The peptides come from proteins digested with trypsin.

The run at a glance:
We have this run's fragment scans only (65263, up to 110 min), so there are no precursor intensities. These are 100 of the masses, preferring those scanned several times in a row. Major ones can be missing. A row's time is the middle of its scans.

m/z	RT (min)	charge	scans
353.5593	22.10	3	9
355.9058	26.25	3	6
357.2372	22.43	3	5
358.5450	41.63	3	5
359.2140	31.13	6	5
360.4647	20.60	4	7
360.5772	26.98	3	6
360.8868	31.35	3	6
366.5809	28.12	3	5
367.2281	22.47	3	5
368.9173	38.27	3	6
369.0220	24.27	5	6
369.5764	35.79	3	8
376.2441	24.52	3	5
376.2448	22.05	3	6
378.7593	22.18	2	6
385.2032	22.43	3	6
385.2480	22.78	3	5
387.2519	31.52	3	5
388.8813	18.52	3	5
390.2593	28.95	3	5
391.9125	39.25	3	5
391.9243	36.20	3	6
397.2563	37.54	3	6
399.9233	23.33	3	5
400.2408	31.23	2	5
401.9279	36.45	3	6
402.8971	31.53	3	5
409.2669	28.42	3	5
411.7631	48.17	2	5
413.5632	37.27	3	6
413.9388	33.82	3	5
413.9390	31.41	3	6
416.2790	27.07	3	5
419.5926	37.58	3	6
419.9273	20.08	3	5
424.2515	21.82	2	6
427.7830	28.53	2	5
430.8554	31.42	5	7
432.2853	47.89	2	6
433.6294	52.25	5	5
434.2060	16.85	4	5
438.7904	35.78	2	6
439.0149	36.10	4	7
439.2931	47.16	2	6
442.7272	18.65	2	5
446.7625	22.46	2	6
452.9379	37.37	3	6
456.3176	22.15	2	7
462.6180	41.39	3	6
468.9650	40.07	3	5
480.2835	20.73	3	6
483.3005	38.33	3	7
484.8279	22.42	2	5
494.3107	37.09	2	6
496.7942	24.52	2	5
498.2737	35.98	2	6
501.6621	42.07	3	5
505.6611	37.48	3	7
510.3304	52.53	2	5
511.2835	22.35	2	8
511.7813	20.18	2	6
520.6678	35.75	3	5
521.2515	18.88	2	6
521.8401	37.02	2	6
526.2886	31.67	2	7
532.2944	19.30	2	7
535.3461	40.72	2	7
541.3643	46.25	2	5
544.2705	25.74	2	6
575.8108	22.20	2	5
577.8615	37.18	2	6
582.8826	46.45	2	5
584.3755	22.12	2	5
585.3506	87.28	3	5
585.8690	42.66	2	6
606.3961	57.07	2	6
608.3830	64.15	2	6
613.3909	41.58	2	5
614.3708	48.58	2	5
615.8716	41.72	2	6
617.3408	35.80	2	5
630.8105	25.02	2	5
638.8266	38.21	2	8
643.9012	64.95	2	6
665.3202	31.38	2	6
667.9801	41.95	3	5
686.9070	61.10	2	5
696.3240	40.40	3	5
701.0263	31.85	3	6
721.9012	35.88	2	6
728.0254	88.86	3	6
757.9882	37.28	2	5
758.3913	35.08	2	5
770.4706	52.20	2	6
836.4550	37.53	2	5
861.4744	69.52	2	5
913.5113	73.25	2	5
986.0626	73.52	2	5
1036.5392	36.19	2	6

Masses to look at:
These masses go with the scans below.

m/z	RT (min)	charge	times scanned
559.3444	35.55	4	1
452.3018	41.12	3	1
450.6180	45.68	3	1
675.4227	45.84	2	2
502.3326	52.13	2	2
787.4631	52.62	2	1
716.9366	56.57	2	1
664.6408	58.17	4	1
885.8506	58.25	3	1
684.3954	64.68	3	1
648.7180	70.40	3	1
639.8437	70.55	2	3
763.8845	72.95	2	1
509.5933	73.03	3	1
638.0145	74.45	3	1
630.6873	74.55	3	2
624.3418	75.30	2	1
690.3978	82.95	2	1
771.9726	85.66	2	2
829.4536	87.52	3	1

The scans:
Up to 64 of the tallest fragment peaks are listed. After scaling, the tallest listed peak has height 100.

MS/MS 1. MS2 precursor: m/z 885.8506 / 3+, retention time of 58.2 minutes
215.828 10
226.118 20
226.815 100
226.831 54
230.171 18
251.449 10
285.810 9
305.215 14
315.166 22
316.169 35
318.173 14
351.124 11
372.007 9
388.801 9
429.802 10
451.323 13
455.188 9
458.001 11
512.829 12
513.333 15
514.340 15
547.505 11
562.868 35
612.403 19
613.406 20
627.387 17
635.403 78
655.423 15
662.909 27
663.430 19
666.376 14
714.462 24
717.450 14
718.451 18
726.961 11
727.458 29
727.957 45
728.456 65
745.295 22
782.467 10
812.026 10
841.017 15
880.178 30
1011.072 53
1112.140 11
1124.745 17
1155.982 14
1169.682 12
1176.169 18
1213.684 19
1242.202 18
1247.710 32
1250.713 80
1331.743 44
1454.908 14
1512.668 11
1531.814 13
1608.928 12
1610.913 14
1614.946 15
Fragment annotation: 451.323 is y1 +K(tmtpro), 635.403 is y3 +PS, 1124.745 is y5 +GK(tmtpro), 562.868 is y5++, 627.387 is y6++ +E, 662.909 is y7++ +A, 1331.743 is b10, 666.376 is b10++, 1531.814 is b12 +AE, 1011.072 is b14++ +GK(tmtpro), 880.178 is prec-NH3+++, 226.118 is internal GPA, 305.215 is cleaved tag
Sequence: (tmtpro)-RGPAIAQAFDAEGK(tmtpro)PSK(tmtpro)
Confidence: 90%

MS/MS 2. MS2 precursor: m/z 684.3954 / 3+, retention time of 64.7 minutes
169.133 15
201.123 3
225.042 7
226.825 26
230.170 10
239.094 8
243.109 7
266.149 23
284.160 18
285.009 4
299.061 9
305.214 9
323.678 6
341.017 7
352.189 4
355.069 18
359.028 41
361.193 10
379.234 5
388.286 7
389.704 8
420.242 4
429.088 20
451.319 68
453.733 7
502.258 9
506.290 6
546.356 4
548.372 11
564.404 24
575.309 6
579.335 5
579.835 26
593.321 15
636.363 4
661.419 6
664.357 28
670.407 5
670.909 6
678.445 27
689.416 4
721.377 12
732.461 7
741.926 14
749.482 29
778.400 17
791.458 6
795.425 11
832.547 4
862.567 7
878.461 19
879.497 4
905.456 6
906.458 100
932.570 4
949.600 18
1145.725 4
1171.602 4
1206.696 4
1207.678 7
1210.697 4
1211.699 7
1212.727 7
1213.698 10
Fragment annotation: 451.319 is y1 +K(tmtpro), 564.404 is y2 +L, 678.445 is y3 +N, 749.482 is y4 +A, 862.567 is y5 +L, 949.600 is y6 +S, 1145.725 is y8 +PV, 506.290 is b2 +(tmtpro)-SN, 593.321 is b3 +S, 664.357 is b4 +A, 721.377 is b5 +G, 778.400 is b6 +G, 906.458 is b7 +Q, 661.419 is y3-NH3, 732.461 is y4-NH3, 932.570 is y6-NH3, 575.309 is b3-H2O, 1171.602 is b10-H2O, 636.363 is a4, 878.461 is a7, 201.123 is internal SL, 243.109 is internal GGQ, 266.149 is internal PVS-H2O, 284.160 is internal PVS, 305.214 is cleaved tag
Sequence: (tmtpro)-SNSAGGQPVSLANLK(tmtpro)
Confidence: 99%

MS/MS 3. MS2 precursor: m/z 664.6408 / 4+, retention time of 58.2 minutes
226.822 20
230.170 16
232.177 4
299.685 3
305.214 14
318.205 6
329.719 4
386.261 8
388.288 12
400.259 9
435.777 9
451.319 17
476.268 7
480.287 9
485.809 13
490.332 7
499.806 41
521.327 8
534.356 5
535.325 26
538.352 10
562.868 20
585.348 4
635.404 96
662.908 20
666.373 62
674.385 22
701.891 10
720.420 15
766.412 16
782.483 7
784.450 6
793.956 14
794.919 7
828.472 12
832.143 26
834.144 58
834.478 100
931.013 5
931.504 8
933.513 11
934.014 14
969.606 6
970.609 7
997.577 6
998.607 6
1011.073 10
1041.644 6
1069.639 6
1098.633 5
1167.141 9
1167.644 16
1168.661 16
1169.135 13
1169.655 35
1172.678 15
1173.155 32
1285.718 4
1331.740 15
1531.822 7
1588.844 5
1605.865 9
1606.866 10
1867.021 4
Same neutral mass as scan 1, at another charge and at about the same time. Shared peaks include scan 1's b10, b10++, b12, b14++, y1, y3, y5++ and y7++.
Fragment annotation: 451.319 is y1 +K(tmtpro), 538.352 is y2 +S, 635.404 is y3 +P, 318.205 is y3++, 534.356 is y4++ +K(tmtpro), 562.868 is y5++ +G, 662.908 is y7++ +AE, 720.420 is y8++ +D, 793.956 is y9++ +F, 400.259 is b5++, 435.777 is b6++ +A, 998.607 is b7 +Q, 499.806 is b7++, 1069.639 is b8 +A, 535.325 is b8++, 1331.740 is b10 +FD, 666.373 is b10++, 701.891 is b11++ +A, 1531.822 is b12 +E, 766.412 is b12++, 1588.844 is b13 +G, 794.919 is b13++, 1011.073 is b14++ +K(tmtpro), 674.385 is b14+++, 521.327 is y2-NH3, 299.685 is b3-NH3++, 782.483 is b5-NH3, 970.609 is a7, 1041.644 is a8, 490.332 is internal GK(tmtpro), 305.214 is cleaved tag
Sequence: (tmtpro)-RGPAIAQAFDAEGK(tmtpro)PSK(tmtpro)
Confidence: 99%

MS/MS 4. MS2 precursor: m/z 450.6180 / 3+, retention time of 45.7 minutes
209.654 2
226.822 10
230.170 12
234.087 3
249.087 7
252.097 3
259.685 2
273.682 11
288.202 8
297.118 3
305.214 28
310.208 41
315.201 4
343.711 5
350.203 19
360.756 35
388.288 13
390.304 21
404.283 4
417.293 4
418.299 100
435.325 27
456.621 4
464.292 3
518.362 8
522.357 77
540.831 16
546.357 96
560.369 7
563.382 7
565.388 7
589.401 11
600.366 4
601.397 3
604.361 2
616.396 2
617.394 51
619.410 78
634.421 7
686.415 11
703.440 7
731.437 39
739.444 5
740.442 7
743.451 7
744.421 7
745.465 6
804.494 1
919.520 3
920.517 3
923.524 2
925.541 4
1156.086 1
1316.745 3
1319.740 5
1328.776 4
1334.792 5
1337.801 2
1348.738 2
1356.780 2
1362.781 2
Fragment annotation: 522.357 is y2 +AK(tmtpro), 619.410 is y3 +P, 310.208 is y3++, 804.494 is y5 +AN, 418.299 is b1 +(tmtpro)-L, 546.357 is b2 +Q, 617.394 is b3 +A, 731.437 is b4 +N, 601.397 is y3-H2O, 600.366 is b3-NH3, 390.304 is a1, 518.362 is a2, 589.401 is a3, 703.440 is a4, 305.214 is cleaved tag
Sequence: (tmtpro)-LQANPAK(tmtpro)
Confidence: 98%

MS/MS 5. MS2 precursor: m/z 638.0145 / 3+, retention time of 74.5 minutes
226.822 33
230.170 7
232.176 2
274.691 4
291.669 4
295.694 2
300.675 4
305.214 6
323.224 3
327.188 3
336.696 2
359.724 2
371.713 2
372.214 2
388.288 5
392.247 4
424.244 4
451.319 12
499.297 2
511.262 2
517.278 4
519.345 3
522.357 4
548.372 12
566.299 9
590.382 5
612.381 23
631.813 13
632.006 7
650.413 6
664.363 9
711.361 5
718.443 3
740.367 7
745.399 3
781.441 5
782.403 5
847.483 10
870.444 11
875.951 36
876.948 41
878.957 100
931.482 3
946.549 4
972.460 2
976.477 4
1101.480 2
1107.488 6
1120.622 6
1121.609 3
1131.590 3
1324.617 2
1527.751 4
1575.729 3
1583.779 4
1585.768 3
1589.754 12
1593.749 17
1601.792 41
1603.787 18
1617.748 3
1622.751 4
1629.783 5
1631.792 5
Fragment annotation: 451.319 is y1 +K(tmtpro), 522.357 is y2 +A, 650.413 is y3 +Q, 931.482 is y6 +GSD(na), 1131.590 is y8 +SL, 566.299 is y8++, 392.247 is b1 +(tmtpro)-S, 781.441 is b4 +FLE, 632.006 is prec-H2O+++, 305.214 is cleaved tag
Sequence: (tmtpro)-SFLESLGSDQAK(tmtpro) + a sodium ion in place of a proton (+21.982 Da) (site open)
Confidence: 40%

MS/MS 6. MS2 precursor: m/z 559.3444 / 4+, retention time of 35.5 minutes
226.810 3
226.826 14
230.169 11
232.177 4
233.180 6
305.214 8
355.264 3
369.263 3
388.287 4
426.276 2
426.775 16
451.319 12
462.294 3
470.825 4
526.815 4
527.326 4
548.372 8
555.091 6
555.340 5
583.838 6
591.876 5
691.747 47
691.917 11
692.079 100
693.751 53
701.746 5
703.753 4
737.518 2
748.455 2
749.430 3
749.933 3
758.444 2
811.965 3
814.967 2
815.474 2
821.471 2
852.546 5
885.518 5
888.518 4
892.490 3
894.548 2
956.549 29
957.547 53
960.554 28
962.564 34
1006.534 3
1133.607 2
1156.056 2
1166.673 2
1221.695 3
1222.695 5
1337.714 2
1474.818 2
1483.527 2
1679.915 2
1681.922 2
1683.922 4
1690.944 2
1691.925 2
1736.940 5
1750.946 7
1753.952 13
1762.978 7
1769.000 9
Fragment annotation: 451.319 is y1 +K(tmtpro), 470.825 is y3++ +GK(tmtpro), 591.876 is y5++ +NQ, 691.917 is y7++ +AE, 749.430 is y8++ +D, 737.518 is b1 +(tmtpro)-K(tmtpro), 369.263 is b1++, 852.546 is b2 +D, 426.775 is b2++, 462.294 is b3++ +A, 526.815 is b4++ +E, 1166.673 is b5 +N, 583.838 is b5++, 555.091 is prec-NH3++++, 305.214 is cleaved tag, 555.340 is prec-NH3++++ isotope, 749.933 is y8++ isotope
Sequence: (tmtpro)-K(tmtpro)DAENQGK(tmtpro)K(tmtpro)
Confidence: 90%

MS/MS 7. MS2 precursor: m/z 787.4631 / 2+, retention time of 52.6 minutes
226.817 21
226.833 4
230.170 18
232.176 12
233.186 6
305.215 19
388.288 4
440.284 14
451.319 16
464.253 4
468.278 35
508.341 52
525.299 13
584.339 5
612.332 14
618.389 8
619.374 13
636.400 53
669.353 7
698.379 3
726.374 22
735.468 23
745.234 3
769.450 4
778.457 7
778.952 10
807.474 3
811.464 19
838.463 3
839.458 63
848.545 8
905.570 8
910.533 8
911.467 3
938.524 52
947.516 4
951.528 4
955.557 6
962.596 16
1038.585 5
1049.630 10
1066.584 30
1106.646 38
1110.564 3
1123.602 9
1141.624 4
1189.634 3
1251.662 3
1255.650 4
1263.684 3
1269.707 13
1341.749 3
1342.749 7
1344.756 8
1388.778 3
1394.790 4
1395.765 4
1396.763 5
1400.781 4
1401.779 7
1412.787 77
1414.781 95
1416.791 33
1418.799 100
Fragment annotation: 451.319 is y1 +K(tmtpro), 508.341 is y2 +G, 636.400 is y3 +Q, 735.468 is y4 +V, 848.545 is y5 +L, 905.570 is y6 +G, 962.596 is y7 +G, 1049.630 is y8 +S, 1106.646 is y9 +G, 468.278 is b1 +(tmtpro)-Y, 525.299 is b2 +G, 612.332 is b3 +S, 669.353 is b4 +G, 726.374 is b5 +G, 839.458 is b6 +L, 938.524 is b7 +V, 1066.584 is b8 +Q, 1123.602 is b9 +G, 618.389 is y3-H2O, 619.374 is y3-NH3, 440.284 is a1, 584.339 is a3, 698.379 is a5, 811.464 is a6, 910.533 is a7, 1038.585 is a8, 778.457 is prec-H2O++, 778.952 is prec-NH3++, 305.215 is cleaved tag
Sequence: (tmtpro)-YGSGGLVQGK(tmtpro)
Confidence: 99%

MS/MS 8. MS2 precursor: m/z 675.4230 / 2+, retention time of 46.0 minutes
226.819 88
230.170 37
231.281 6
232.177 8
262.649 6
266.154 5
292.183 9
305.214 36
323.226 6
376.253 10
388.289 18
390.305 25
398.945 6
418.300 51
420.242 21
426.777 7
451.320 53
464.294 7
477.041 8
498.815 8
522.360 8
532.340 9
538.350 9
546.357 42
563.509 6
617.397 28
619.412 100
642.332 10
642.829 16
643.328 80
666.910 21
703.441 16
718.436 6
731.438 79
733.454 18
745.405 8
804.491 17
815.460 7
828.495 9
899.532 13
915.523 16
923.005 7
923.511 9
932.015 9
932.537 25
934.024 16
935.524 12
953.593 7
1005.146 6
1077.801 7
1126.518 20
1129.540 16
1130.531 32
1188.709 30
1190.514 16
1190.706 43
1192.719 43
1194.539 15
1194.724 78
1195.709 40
Same neutral mass as scan 4, at another charge and at about the same time. Shared peaks include that scan's b1, b2, b3, b4, y2, y3 and y5.
Fragment annotation: 451.320 is y1 +K(tmtpro), 522.360 is y2 +A, 619.412 is y3 +P, 733.454 is y4 +N, 804.491 is y5 +A, 932.537 is y6 +Q, 418.300 is b1 +(tmtpro)-L, 546.357 is b2 +Q, 617.397 is b3 +A, 731.438 is b4 +N, 828.495 is b5 +P, 899.532 is b6 +A, 915.523 is y6-NH3, 390.305 is a1, 703.441 is a4, 666.910 is prec-NH3++, 305.214 is cleaved tag
Sequence: (tmtpro)-LQANPAK(tmtpro)
Confidence: 99%

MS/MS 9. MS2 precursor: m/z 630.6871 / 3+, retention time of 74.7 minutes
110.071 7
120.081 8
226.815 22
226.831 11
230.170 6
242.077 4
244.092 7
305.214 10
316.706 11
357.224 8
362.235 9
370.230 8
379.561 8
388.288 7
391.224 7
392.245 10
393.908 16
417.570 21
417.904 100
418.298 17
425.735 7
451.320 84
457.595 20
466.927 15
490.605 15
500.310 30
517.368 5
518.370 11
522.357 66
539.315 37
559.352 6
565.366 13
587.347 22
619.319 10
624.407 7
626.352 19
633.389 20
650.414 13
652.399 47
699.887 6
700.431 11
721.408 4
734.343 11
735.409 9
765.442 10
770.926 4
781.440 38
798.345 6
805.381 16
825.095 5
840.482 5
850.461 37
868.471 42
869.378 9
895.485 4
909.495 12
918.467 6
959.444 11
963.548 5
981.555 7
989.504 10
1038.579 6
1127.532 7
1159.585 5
Fragment annotation: 451.320 is y1 +K(tmtpro), 522.357 is y2 +A, 650.414 is y3 +Q, 765.442 is y4 +D, 909.495 is y6 +GS, 392.245 is b1 +(tmtpro)-S, 539.315 is b2 +F, 652.399 is b3 +L, 781.440 is b4 +E, 868.471 is b5 +S, 981.555 is b6 +L, 1038.579 is b7 +G, 633.389 is y3-NH3, 850.461 is b5-H2O, 963.548 is b6-H2O, 624.407 is a3, 840.482 is a5, 244.092 is internal DQ, 120.081 is imm(F), 305.214 is cleaved tag
Sequence: (tmtpro)-SFLESLGSDQAK(tmtpro)
Confidence: 99%

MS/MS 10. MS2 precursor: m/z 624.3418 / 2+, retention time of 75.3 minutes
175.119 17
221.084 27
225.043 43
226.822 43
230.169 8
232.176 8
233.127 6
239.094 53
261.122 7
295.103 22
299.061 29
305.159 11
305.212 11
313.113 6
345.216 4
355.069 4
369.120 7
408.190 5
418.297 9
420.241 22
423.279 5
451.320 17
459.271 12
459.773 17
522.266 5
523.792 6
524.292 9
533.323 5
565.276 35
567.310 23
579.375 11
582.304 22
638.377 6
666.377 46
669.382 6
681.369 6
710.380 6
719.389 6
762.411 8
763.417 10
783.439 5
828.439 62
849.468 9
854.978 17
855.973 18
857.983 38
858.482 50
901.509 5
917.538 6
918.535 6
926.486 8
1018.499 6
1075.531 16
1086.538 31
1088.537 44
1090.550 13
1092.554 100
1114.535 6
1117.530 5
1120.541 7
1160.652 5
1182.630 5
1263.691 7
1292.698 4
Fragment annotation: 175.119 is y1 +R, 582.304 is y4 +PYF, 681.369 is y5 +V, 828.439 is y6 +F, 420.241 is b1 +(tmtpro)-D, 567.310 is b2 +F, 666.377 is b3 +V, 926.486 is b5 +PY, 305.159 is y2-NH3, 565.276 is y4-NH3, 638.377 is a3, 408.190 is internal PYF, 305.212 is cleaved tag
Sequence: (tmtpro)-DFVPYFR
Confidence: 99%

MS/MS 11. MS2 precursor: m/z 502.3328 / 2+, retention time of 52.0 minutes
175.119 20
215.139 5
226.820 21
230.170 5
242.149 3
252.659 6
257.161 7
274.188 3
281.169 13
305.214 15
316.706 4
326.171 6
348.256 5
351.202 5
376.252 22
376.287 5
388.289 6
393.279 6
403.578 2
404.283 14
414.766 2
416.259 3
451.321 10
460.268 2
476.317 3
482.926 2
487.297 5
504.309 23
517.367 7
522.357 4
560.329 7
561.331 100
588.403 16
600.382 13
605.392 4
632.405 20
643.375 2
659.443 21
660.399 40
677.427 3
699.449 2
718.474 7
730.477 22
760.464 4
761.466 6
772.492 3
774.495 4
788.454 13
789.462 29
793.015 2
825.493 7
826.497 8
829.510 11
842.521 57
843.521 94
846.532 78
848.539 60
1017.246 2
Fragment annotation: 175.119 is y1 +R, 274.188 is y2 +V, 416.259 is y4 +AA, 487.297 is y5 +A, 600.382 is y6 +I, 404.283 is b1 +(tmtpro)-V, 517.367 is b2 +I, 588.403 is b3 +A, 659.443 is b4 +A, 730.477 is b5 +A, 257.161 is y2-NH3, 376.287 is a1, 305.214 is cleaved tag
Sequence: (tmtpro)-VIAAAVR
Confidence: 95%

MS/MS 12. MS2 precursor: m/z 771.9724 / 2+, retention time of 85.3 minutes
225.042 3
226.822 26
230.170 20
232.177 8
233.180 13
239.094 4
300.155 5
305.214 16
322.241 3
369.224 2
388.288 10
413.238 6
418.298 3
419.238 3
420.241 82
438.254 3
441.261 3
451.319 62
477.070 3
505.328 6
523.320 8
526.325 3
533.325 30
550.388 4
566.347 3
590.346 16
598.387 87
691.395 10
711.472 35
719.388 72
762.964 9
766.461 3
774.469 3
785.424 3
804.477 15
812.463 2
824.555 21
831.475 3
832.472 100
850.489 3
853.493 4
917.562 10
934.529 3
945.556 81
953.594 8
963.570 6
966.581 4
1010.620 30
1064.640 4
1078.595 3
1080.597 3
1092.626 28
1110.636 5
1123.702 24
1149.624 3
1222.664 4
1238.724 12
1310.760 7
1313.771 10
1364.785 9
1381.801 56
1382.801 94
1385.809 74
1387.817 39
Fragment annotation: 451.319 is y1 +K(tmtpro), 598.387 is y2 +F, 711.472 is y3 +I, 824.555 is y4 +L, 953.594 is y5 +E, 1010.620 is y6 +G, 1123.702 is y7 +I, 420.241 is b1 +(tmtpro)-D, 533.325 is b2 +I, 590.346 is b3 +G, 719.388 is b4 +E, 832.472 is b5 +L, 945.556 is b6 +I, 1092.626 is b7 +F, 505.328 is a2, 691.395 is a4, 804.477 is a5, 917.562 is a6, 762.964 is prec-H2O++, 300.155 is internal IGE, 413.238 is internal IGEL, 305.214 is cleaved tag
Sequence: (tmtpro)-DIGELIFK(tmtpro)
Confidence: 95%

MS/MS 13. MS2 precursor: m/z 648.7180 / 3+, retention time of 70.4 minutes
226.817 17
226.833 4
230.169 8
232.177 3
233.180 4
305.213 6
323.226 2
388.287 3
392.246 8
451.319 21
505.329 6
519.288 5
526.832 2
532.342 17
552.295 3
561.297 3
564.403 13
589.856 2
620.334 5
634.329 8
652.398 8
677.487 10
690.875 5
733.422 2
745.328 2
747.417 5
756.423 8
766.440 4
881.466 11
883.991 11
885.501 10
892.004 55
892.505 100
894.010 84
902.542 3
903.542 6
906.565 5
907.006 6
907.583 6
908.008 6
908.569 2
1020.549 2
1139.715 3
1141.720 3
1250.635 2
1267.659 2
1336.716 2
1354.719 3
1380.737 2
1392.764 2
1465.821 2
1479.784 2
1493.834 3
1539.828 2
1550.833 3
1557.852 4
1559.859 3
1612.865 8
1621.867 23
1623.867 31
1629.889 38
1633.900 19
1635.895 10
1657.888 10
Fragment annotation: 451.319 is y1 +K(tmtpro), 564.403 is y2 +L, 677.487 is y3 +L, 907.583 is y5 +TE, 532.342 is y6++ +R, 589.856 is y7++ +D, 392.246 is b1 +(tmtpro)-S, 505.329 is b2 +L, 652.398 is b3 +F, 766.440 is b4 +N, 881.466 is b5 +D, 519.288 is b6++ +R, 1267.659 is b8 +TE, 634.329 is b8++, 1380.737 is b9 +L, 690.875 is b9++, 1493.834 is b10 +L, 747.417 is b10++, 1020.549 is b6-NH3, 561.297 is b7-NH3++, 1250.635 is b8-NH3, 1465.821 is a10, 305.213 is cleaved tag
Sequence: (tmtpro)-SLFNDRTELLK(tmtpro)
Confidence: 99%

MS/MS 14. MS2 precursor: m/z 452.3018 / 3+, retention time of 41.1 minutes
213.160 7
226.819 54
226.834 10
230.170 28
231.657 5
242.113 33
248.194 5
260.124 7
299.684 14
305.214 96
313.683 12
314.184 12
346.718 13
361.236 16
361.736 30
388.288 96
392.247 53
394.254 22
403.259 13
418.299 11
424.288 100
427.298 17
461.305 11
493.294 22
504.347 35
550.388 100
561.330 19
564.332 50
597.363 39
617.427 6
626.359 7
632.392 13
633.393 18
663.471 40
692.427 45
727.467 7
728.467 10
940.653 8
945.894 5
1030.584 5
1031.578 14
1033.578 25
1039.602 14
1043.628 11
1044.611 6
Fragment annotation: 550.388 is y2 +VK(tmtpro), 663.471 is y3 +L, 260.124 is b3 +STA, 692.427 is b4 +K(tmtpro), 346.718 is b4++, 403.259 is b5++ +L, 242.113 is b3-H2O, 394.254 is b5-H2O++, 617.427 is internal AK(tmtpro)L, 305.214 is cleaved tag
Sequence: STAK(tmtpro)LVK(tmtpro)
Confidence: 80%

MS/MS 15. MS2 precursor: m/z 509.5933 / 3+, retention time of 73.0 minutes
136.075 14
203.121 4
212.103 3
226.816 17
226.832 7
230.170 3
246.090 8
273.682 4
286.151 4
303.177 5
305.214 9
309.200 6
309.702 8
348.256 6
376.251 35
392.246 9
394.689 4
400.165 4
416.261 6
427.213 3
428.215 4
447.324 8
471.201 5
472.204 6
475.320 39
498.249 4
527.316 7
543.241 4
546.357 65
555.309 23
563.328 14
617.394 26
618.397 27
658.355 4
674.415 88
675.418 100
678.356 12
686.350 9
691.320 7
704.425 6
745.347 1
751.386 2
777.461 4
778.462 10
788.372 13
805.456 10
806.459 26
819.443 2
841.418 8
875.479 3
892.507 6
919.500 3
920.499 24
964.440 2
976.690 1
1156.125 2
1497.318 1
Fragment annotation: 303.177 is y2 +QR, 416.261 is y3 +I, 563.328 is y4 +F, 678.356 is y5 +D, 841.418 is y6 +Y, 392.246 is b1 +(tmtpro)-S, 555.309 is b2 +Y, 686.350 is b3 +M, 964.440 is b5 +YD, 286.151 is y2-NH3, 527.316 is a2, 658.355 is a3, 136.075 is imm(Y), 305.214 is cleaved tag
Sequence: (tmtpro)-SYMYDFIQR
Confidence: 99%

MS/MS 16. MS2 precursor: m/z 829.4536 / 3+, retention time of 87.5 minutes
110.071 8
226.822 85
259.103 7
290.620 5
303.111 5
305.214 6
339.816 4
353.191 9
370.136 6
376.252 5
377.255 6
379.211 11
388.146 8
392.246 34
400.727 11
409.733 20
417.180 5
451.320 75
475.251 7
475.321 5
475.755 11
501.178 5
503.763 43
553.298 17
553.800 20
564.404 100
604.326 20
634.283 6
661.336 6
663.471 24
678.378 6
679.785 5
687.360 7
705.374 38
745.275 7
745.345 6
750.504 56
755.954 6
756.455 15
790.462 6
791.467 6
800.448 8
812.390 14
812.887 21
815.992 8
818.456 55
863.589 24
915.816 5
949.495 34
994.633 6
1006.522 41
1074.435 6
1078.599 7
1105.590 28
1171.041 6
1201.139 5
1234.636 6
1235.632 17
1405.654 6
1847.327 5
Fragment annotation: 451.320 is y1 +K(tmtpro), 564.404 is y2 +L, 663.471 is y3 +V, 750.504 is y4 +S, 863.589 is y5 +L, 994.633 is y6 +M, 392.246 is b1 +(tmtpro)-S, 604.326 is b3 +PD, 705.374 is b4 +T, 818.456 is b5 +L, 949.495 is b6 +M, 1006.522 is b7 +G, 1105.590 is b8 +V, 1234.636 is b9 +E, 687.360 is b4-H2O, 800.448 is b5-H2O, 790.462 is a5, 259.103 is internal SGN, 303.111 is internal GNM, 388.146 is internal ESGN, 417.180 is internal MGVE, 305.214 is cleaved tag
Sequence: (tmtpro)-SPDTLMGVESGNMLSVLK(tmtpro)
Confidence: 99%

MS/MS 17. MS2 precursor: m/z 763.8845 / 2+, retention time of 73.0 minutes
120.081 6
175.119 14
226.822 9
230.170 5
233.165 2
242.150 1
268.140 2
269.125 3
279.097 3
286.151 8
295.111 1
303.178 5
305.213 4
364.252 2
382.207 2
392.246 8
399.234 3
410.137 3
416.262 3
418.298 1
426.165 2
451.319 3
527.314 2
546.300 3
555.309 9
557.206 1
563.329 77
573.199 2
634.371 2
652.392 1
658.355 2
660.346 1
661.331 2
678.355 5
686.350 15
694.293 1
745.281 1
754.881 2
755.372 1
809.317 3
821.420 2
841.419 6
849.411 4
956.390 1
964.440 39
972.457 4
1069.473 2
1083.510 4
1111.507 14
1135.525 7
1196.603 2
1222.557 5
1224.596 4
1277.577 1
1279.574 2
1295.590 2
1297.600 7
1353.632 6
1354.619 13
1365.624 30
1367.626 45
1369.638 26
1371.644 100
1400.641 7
Same neutral mass as scan 15, at another charge and at about the same time. The peaks in common include that scan's b2, b3, b5, y2, y3, y4, y5 and y6.
Fragment annotation: 175.119 is y1 +R, 303.178 is y2 +Q, 416.262 is y3 +I, 563.329 is y4 +F, 678.355 is y5 +D, 841.419 is y6 +Y, 972.457 is y7 +M, 1135.525 is y8 +Y, 392.246 is b1 +(tmtpro)-S, 555.309 is b2 +Y, 686.350 is b3 +M, 849.411 is b4 +Y, 964.440 is b5 +D, 1111.507 is b6 +F, 1224.596 is b7 +I, 286.151 is y2-NH3, 399.234 is y3-NH3, 546.300 is y4-NH3, 660.346 is y5-H2O, 661.331 is y5-NH3, 364.252 is a1, 527.314 is a2, 658.355 is a3, 821.420 is a4, 1083.510 is a6, 1196.603 is a7, 754.881 is prec-H2O++, 755.372 is prec-NH3++, 242.150 is internal IQ, 279.097 is internal YD, 295.111 is internal YM, 410.137 is internal MYD, 426.165 is internal YDF, 557.206 is internal MYDF, 573.199 is internal YMYD, 120.081 is imm(F), 305.213 is cleaved tag
Sequence: (tmtpro)-SYMYDFIQR
Confidence: 99%

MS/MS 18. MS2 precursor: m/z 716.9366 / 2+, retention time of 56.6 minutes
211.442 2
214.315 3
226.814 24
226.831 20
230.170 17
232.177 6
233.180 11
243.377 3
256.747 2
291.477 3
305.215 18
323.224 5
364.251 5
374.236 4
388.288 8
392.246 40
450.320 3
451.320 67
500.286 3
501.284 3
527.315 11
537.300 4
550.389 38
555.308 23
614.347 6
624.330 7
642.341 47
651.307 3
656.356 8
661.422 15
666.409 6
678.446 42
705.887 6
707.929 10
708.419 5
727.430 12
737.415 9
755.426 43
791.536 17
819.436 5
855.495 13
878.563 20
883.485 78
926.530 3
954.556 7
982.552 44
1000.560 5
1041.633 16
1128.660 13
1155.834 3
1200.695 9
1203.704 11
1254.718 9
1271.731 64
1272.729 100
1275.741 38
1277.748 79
Fragment annotation: 451.320 is y1 +K(tmtpro), 550.389 is y2 +V, 678.446 is y3 +Q, 791.536 is y4 +I, 878.563 is y5 +S, 1041.633 is y6 +Y, 392.246 is b1 +(tmtpro)-S, 555.308 is b2 +Y, 642.341 is b3 +S, 755.426 is b4 +I, 883.485 is b5 +Q, 982.552 is b6 +V, 661.422 is y3-NH3, 537.300 is b2-H2O, 624.330 is b3-H2O, 737.415 is b4-H2O, 364.251 is a1, 527.315 is a2, 614.347 is a3, 727.430 is a4, 855.495 is a5, 954.556 is a6, 707.929 is prec-H2O++, 708.419 is prec-NH3++, 305.215 is cleaved tag
Sequence: (tmtpro)-SYSIQVK(tmtpro)
Confidence: 99%

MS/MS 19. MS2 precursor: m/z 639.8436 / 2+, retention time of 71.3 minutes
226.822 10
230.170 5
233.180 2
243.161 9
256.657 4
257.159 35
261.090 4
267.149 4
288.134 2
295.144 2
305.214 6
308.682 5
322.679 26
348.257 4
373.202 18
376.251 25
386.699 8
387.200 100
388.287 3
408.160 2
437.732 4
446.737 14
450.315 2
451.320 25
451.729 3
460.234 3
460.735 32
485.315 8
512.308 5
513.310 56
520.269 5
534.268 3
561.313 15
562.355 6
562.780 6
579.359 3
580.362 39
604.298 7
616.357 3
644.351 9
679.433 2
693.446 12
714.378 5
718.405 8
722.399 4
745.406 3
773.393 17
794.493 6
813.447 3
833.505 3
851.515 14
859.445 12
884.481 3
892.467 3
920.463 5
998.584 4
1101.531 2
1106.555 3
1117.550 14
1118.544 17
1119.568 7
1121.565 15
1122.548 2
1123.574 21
Fragment annotation: 859.445 is y7, 714.378 is b3 +(tmtpro)-DFF, 813.447 is b4 +V, 884.481 is b5 +A, 305.214 is cleaved tag
Sequence: (tmtpro)-DFFVAYGR
Confidence: 90%
Likely also present: (tmtpro)-AHMEFFGTIEK(tmtpro) (3+), giving 451.320 is y1, 513.310 is b2, 580.362 is y2, 644.351 is b3, 693.446 is y3, 773.393 is b4, 794.493 is y4, 851.515 is y5, 920.463 is b5, 998.584 is y6

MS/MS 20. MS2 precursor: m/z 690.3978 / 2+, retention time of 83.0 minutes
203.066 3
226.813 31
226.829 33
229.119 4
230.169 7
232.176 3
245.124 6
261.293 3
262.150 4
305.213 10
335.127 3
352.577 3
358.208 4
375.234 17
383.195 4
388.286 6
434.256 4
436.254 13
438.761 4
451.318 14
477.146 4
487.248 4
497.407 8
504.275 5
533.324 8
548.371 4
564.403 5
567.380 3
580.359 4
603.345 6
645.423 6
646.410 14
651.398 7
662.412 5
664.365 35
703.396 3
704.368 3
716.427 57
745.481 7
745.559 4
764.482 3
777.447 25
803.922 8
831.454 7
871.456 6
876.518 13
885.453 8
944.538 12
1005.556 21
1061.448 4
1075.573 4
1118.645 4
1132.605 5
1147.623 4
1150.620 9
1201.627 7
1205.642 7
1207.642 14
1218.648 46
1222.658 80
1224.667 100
Fragment annotation: 262.150 is y2 +SR, 375.234 is y3 +L, 504.275 is y4 +E, 603.345 is y5 +V, 716.427 is y6 +I, 831.454 is y7 +D, 944.538 is y8 +L, 436.254 is b1 +(tmtpro)-M, 664.365 is b3 +LD, 777.447 is b4 +I, 876.518 is b5 +V, 1005.556 is b6 +E, 1118.645 is b7 +L, 245.124 is y2-NH3, 358.208 is y3-NH3, 487.248 is y4-NH3, 305.213 is cleaved tag
Sequence: (tmtpro)-MLDIVELSR
Confidence: 99%

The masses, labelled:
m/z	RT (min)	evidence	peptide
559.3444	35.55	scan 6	(tmtpro)-K(tmtpro)DAENQGK(tmtpro)K(tmtpro)
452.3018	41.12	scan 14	STAK(tmtpro)LVK(tmtpro) (uncertain)
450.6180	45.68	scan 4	(tmtpro)-LQANPAK(tmtpro)
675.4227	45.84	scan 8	(tmtpro)-LQANPAK(tmtpro)
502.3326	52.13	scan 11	(tmtpro)-VIAAAVR
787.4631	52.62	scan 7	(tmtpro)-YGSGGLVQGK(tmtpro)
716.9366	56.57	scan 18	(tmtpro)-SYSIQVK(tmtpro)
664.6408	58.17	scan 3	(tmtpro)-RGPAIAQAFDAEGK(tmtpro)PSK(tmtpro)
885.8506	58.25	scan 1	(tmtpro)-RGPAIAQAFDAEGK(tmtpro)PSK(tmtpro)
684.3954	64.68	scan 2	(tmtpro)-SNSAGGQPVSLANLK(tmtpro)
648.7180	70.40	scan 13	(tmtpro)-SLFNDRTELLK(tmtpro)
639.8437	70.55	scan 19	(tmtpro)-DFFVAYGR
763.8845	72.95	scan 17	(tmtpro)-SYMYDFIQR
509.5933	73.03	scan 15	(tmtpro)-SYMYDFIQR
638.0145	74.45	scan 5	(tmtpro)-SFLESLGSDQAK(tmtpro) plus a sodium ion in place of a proton (+21.982 Da), site not determined (only a guess)
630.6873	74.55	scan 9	(tmtpro)-SFLESLGSDQAK(tmtpro)
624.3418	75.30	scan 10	(tmtpro)-DFVPYFR
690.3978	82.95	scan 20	(tmtpro)-MLDIVELSR
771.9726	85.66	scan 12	(tmtpro)-DIGELIFK(tmtpro)
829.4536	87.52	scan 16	(tmtpro)-SPDTLMGVESGNMLSVLK(tmtpro)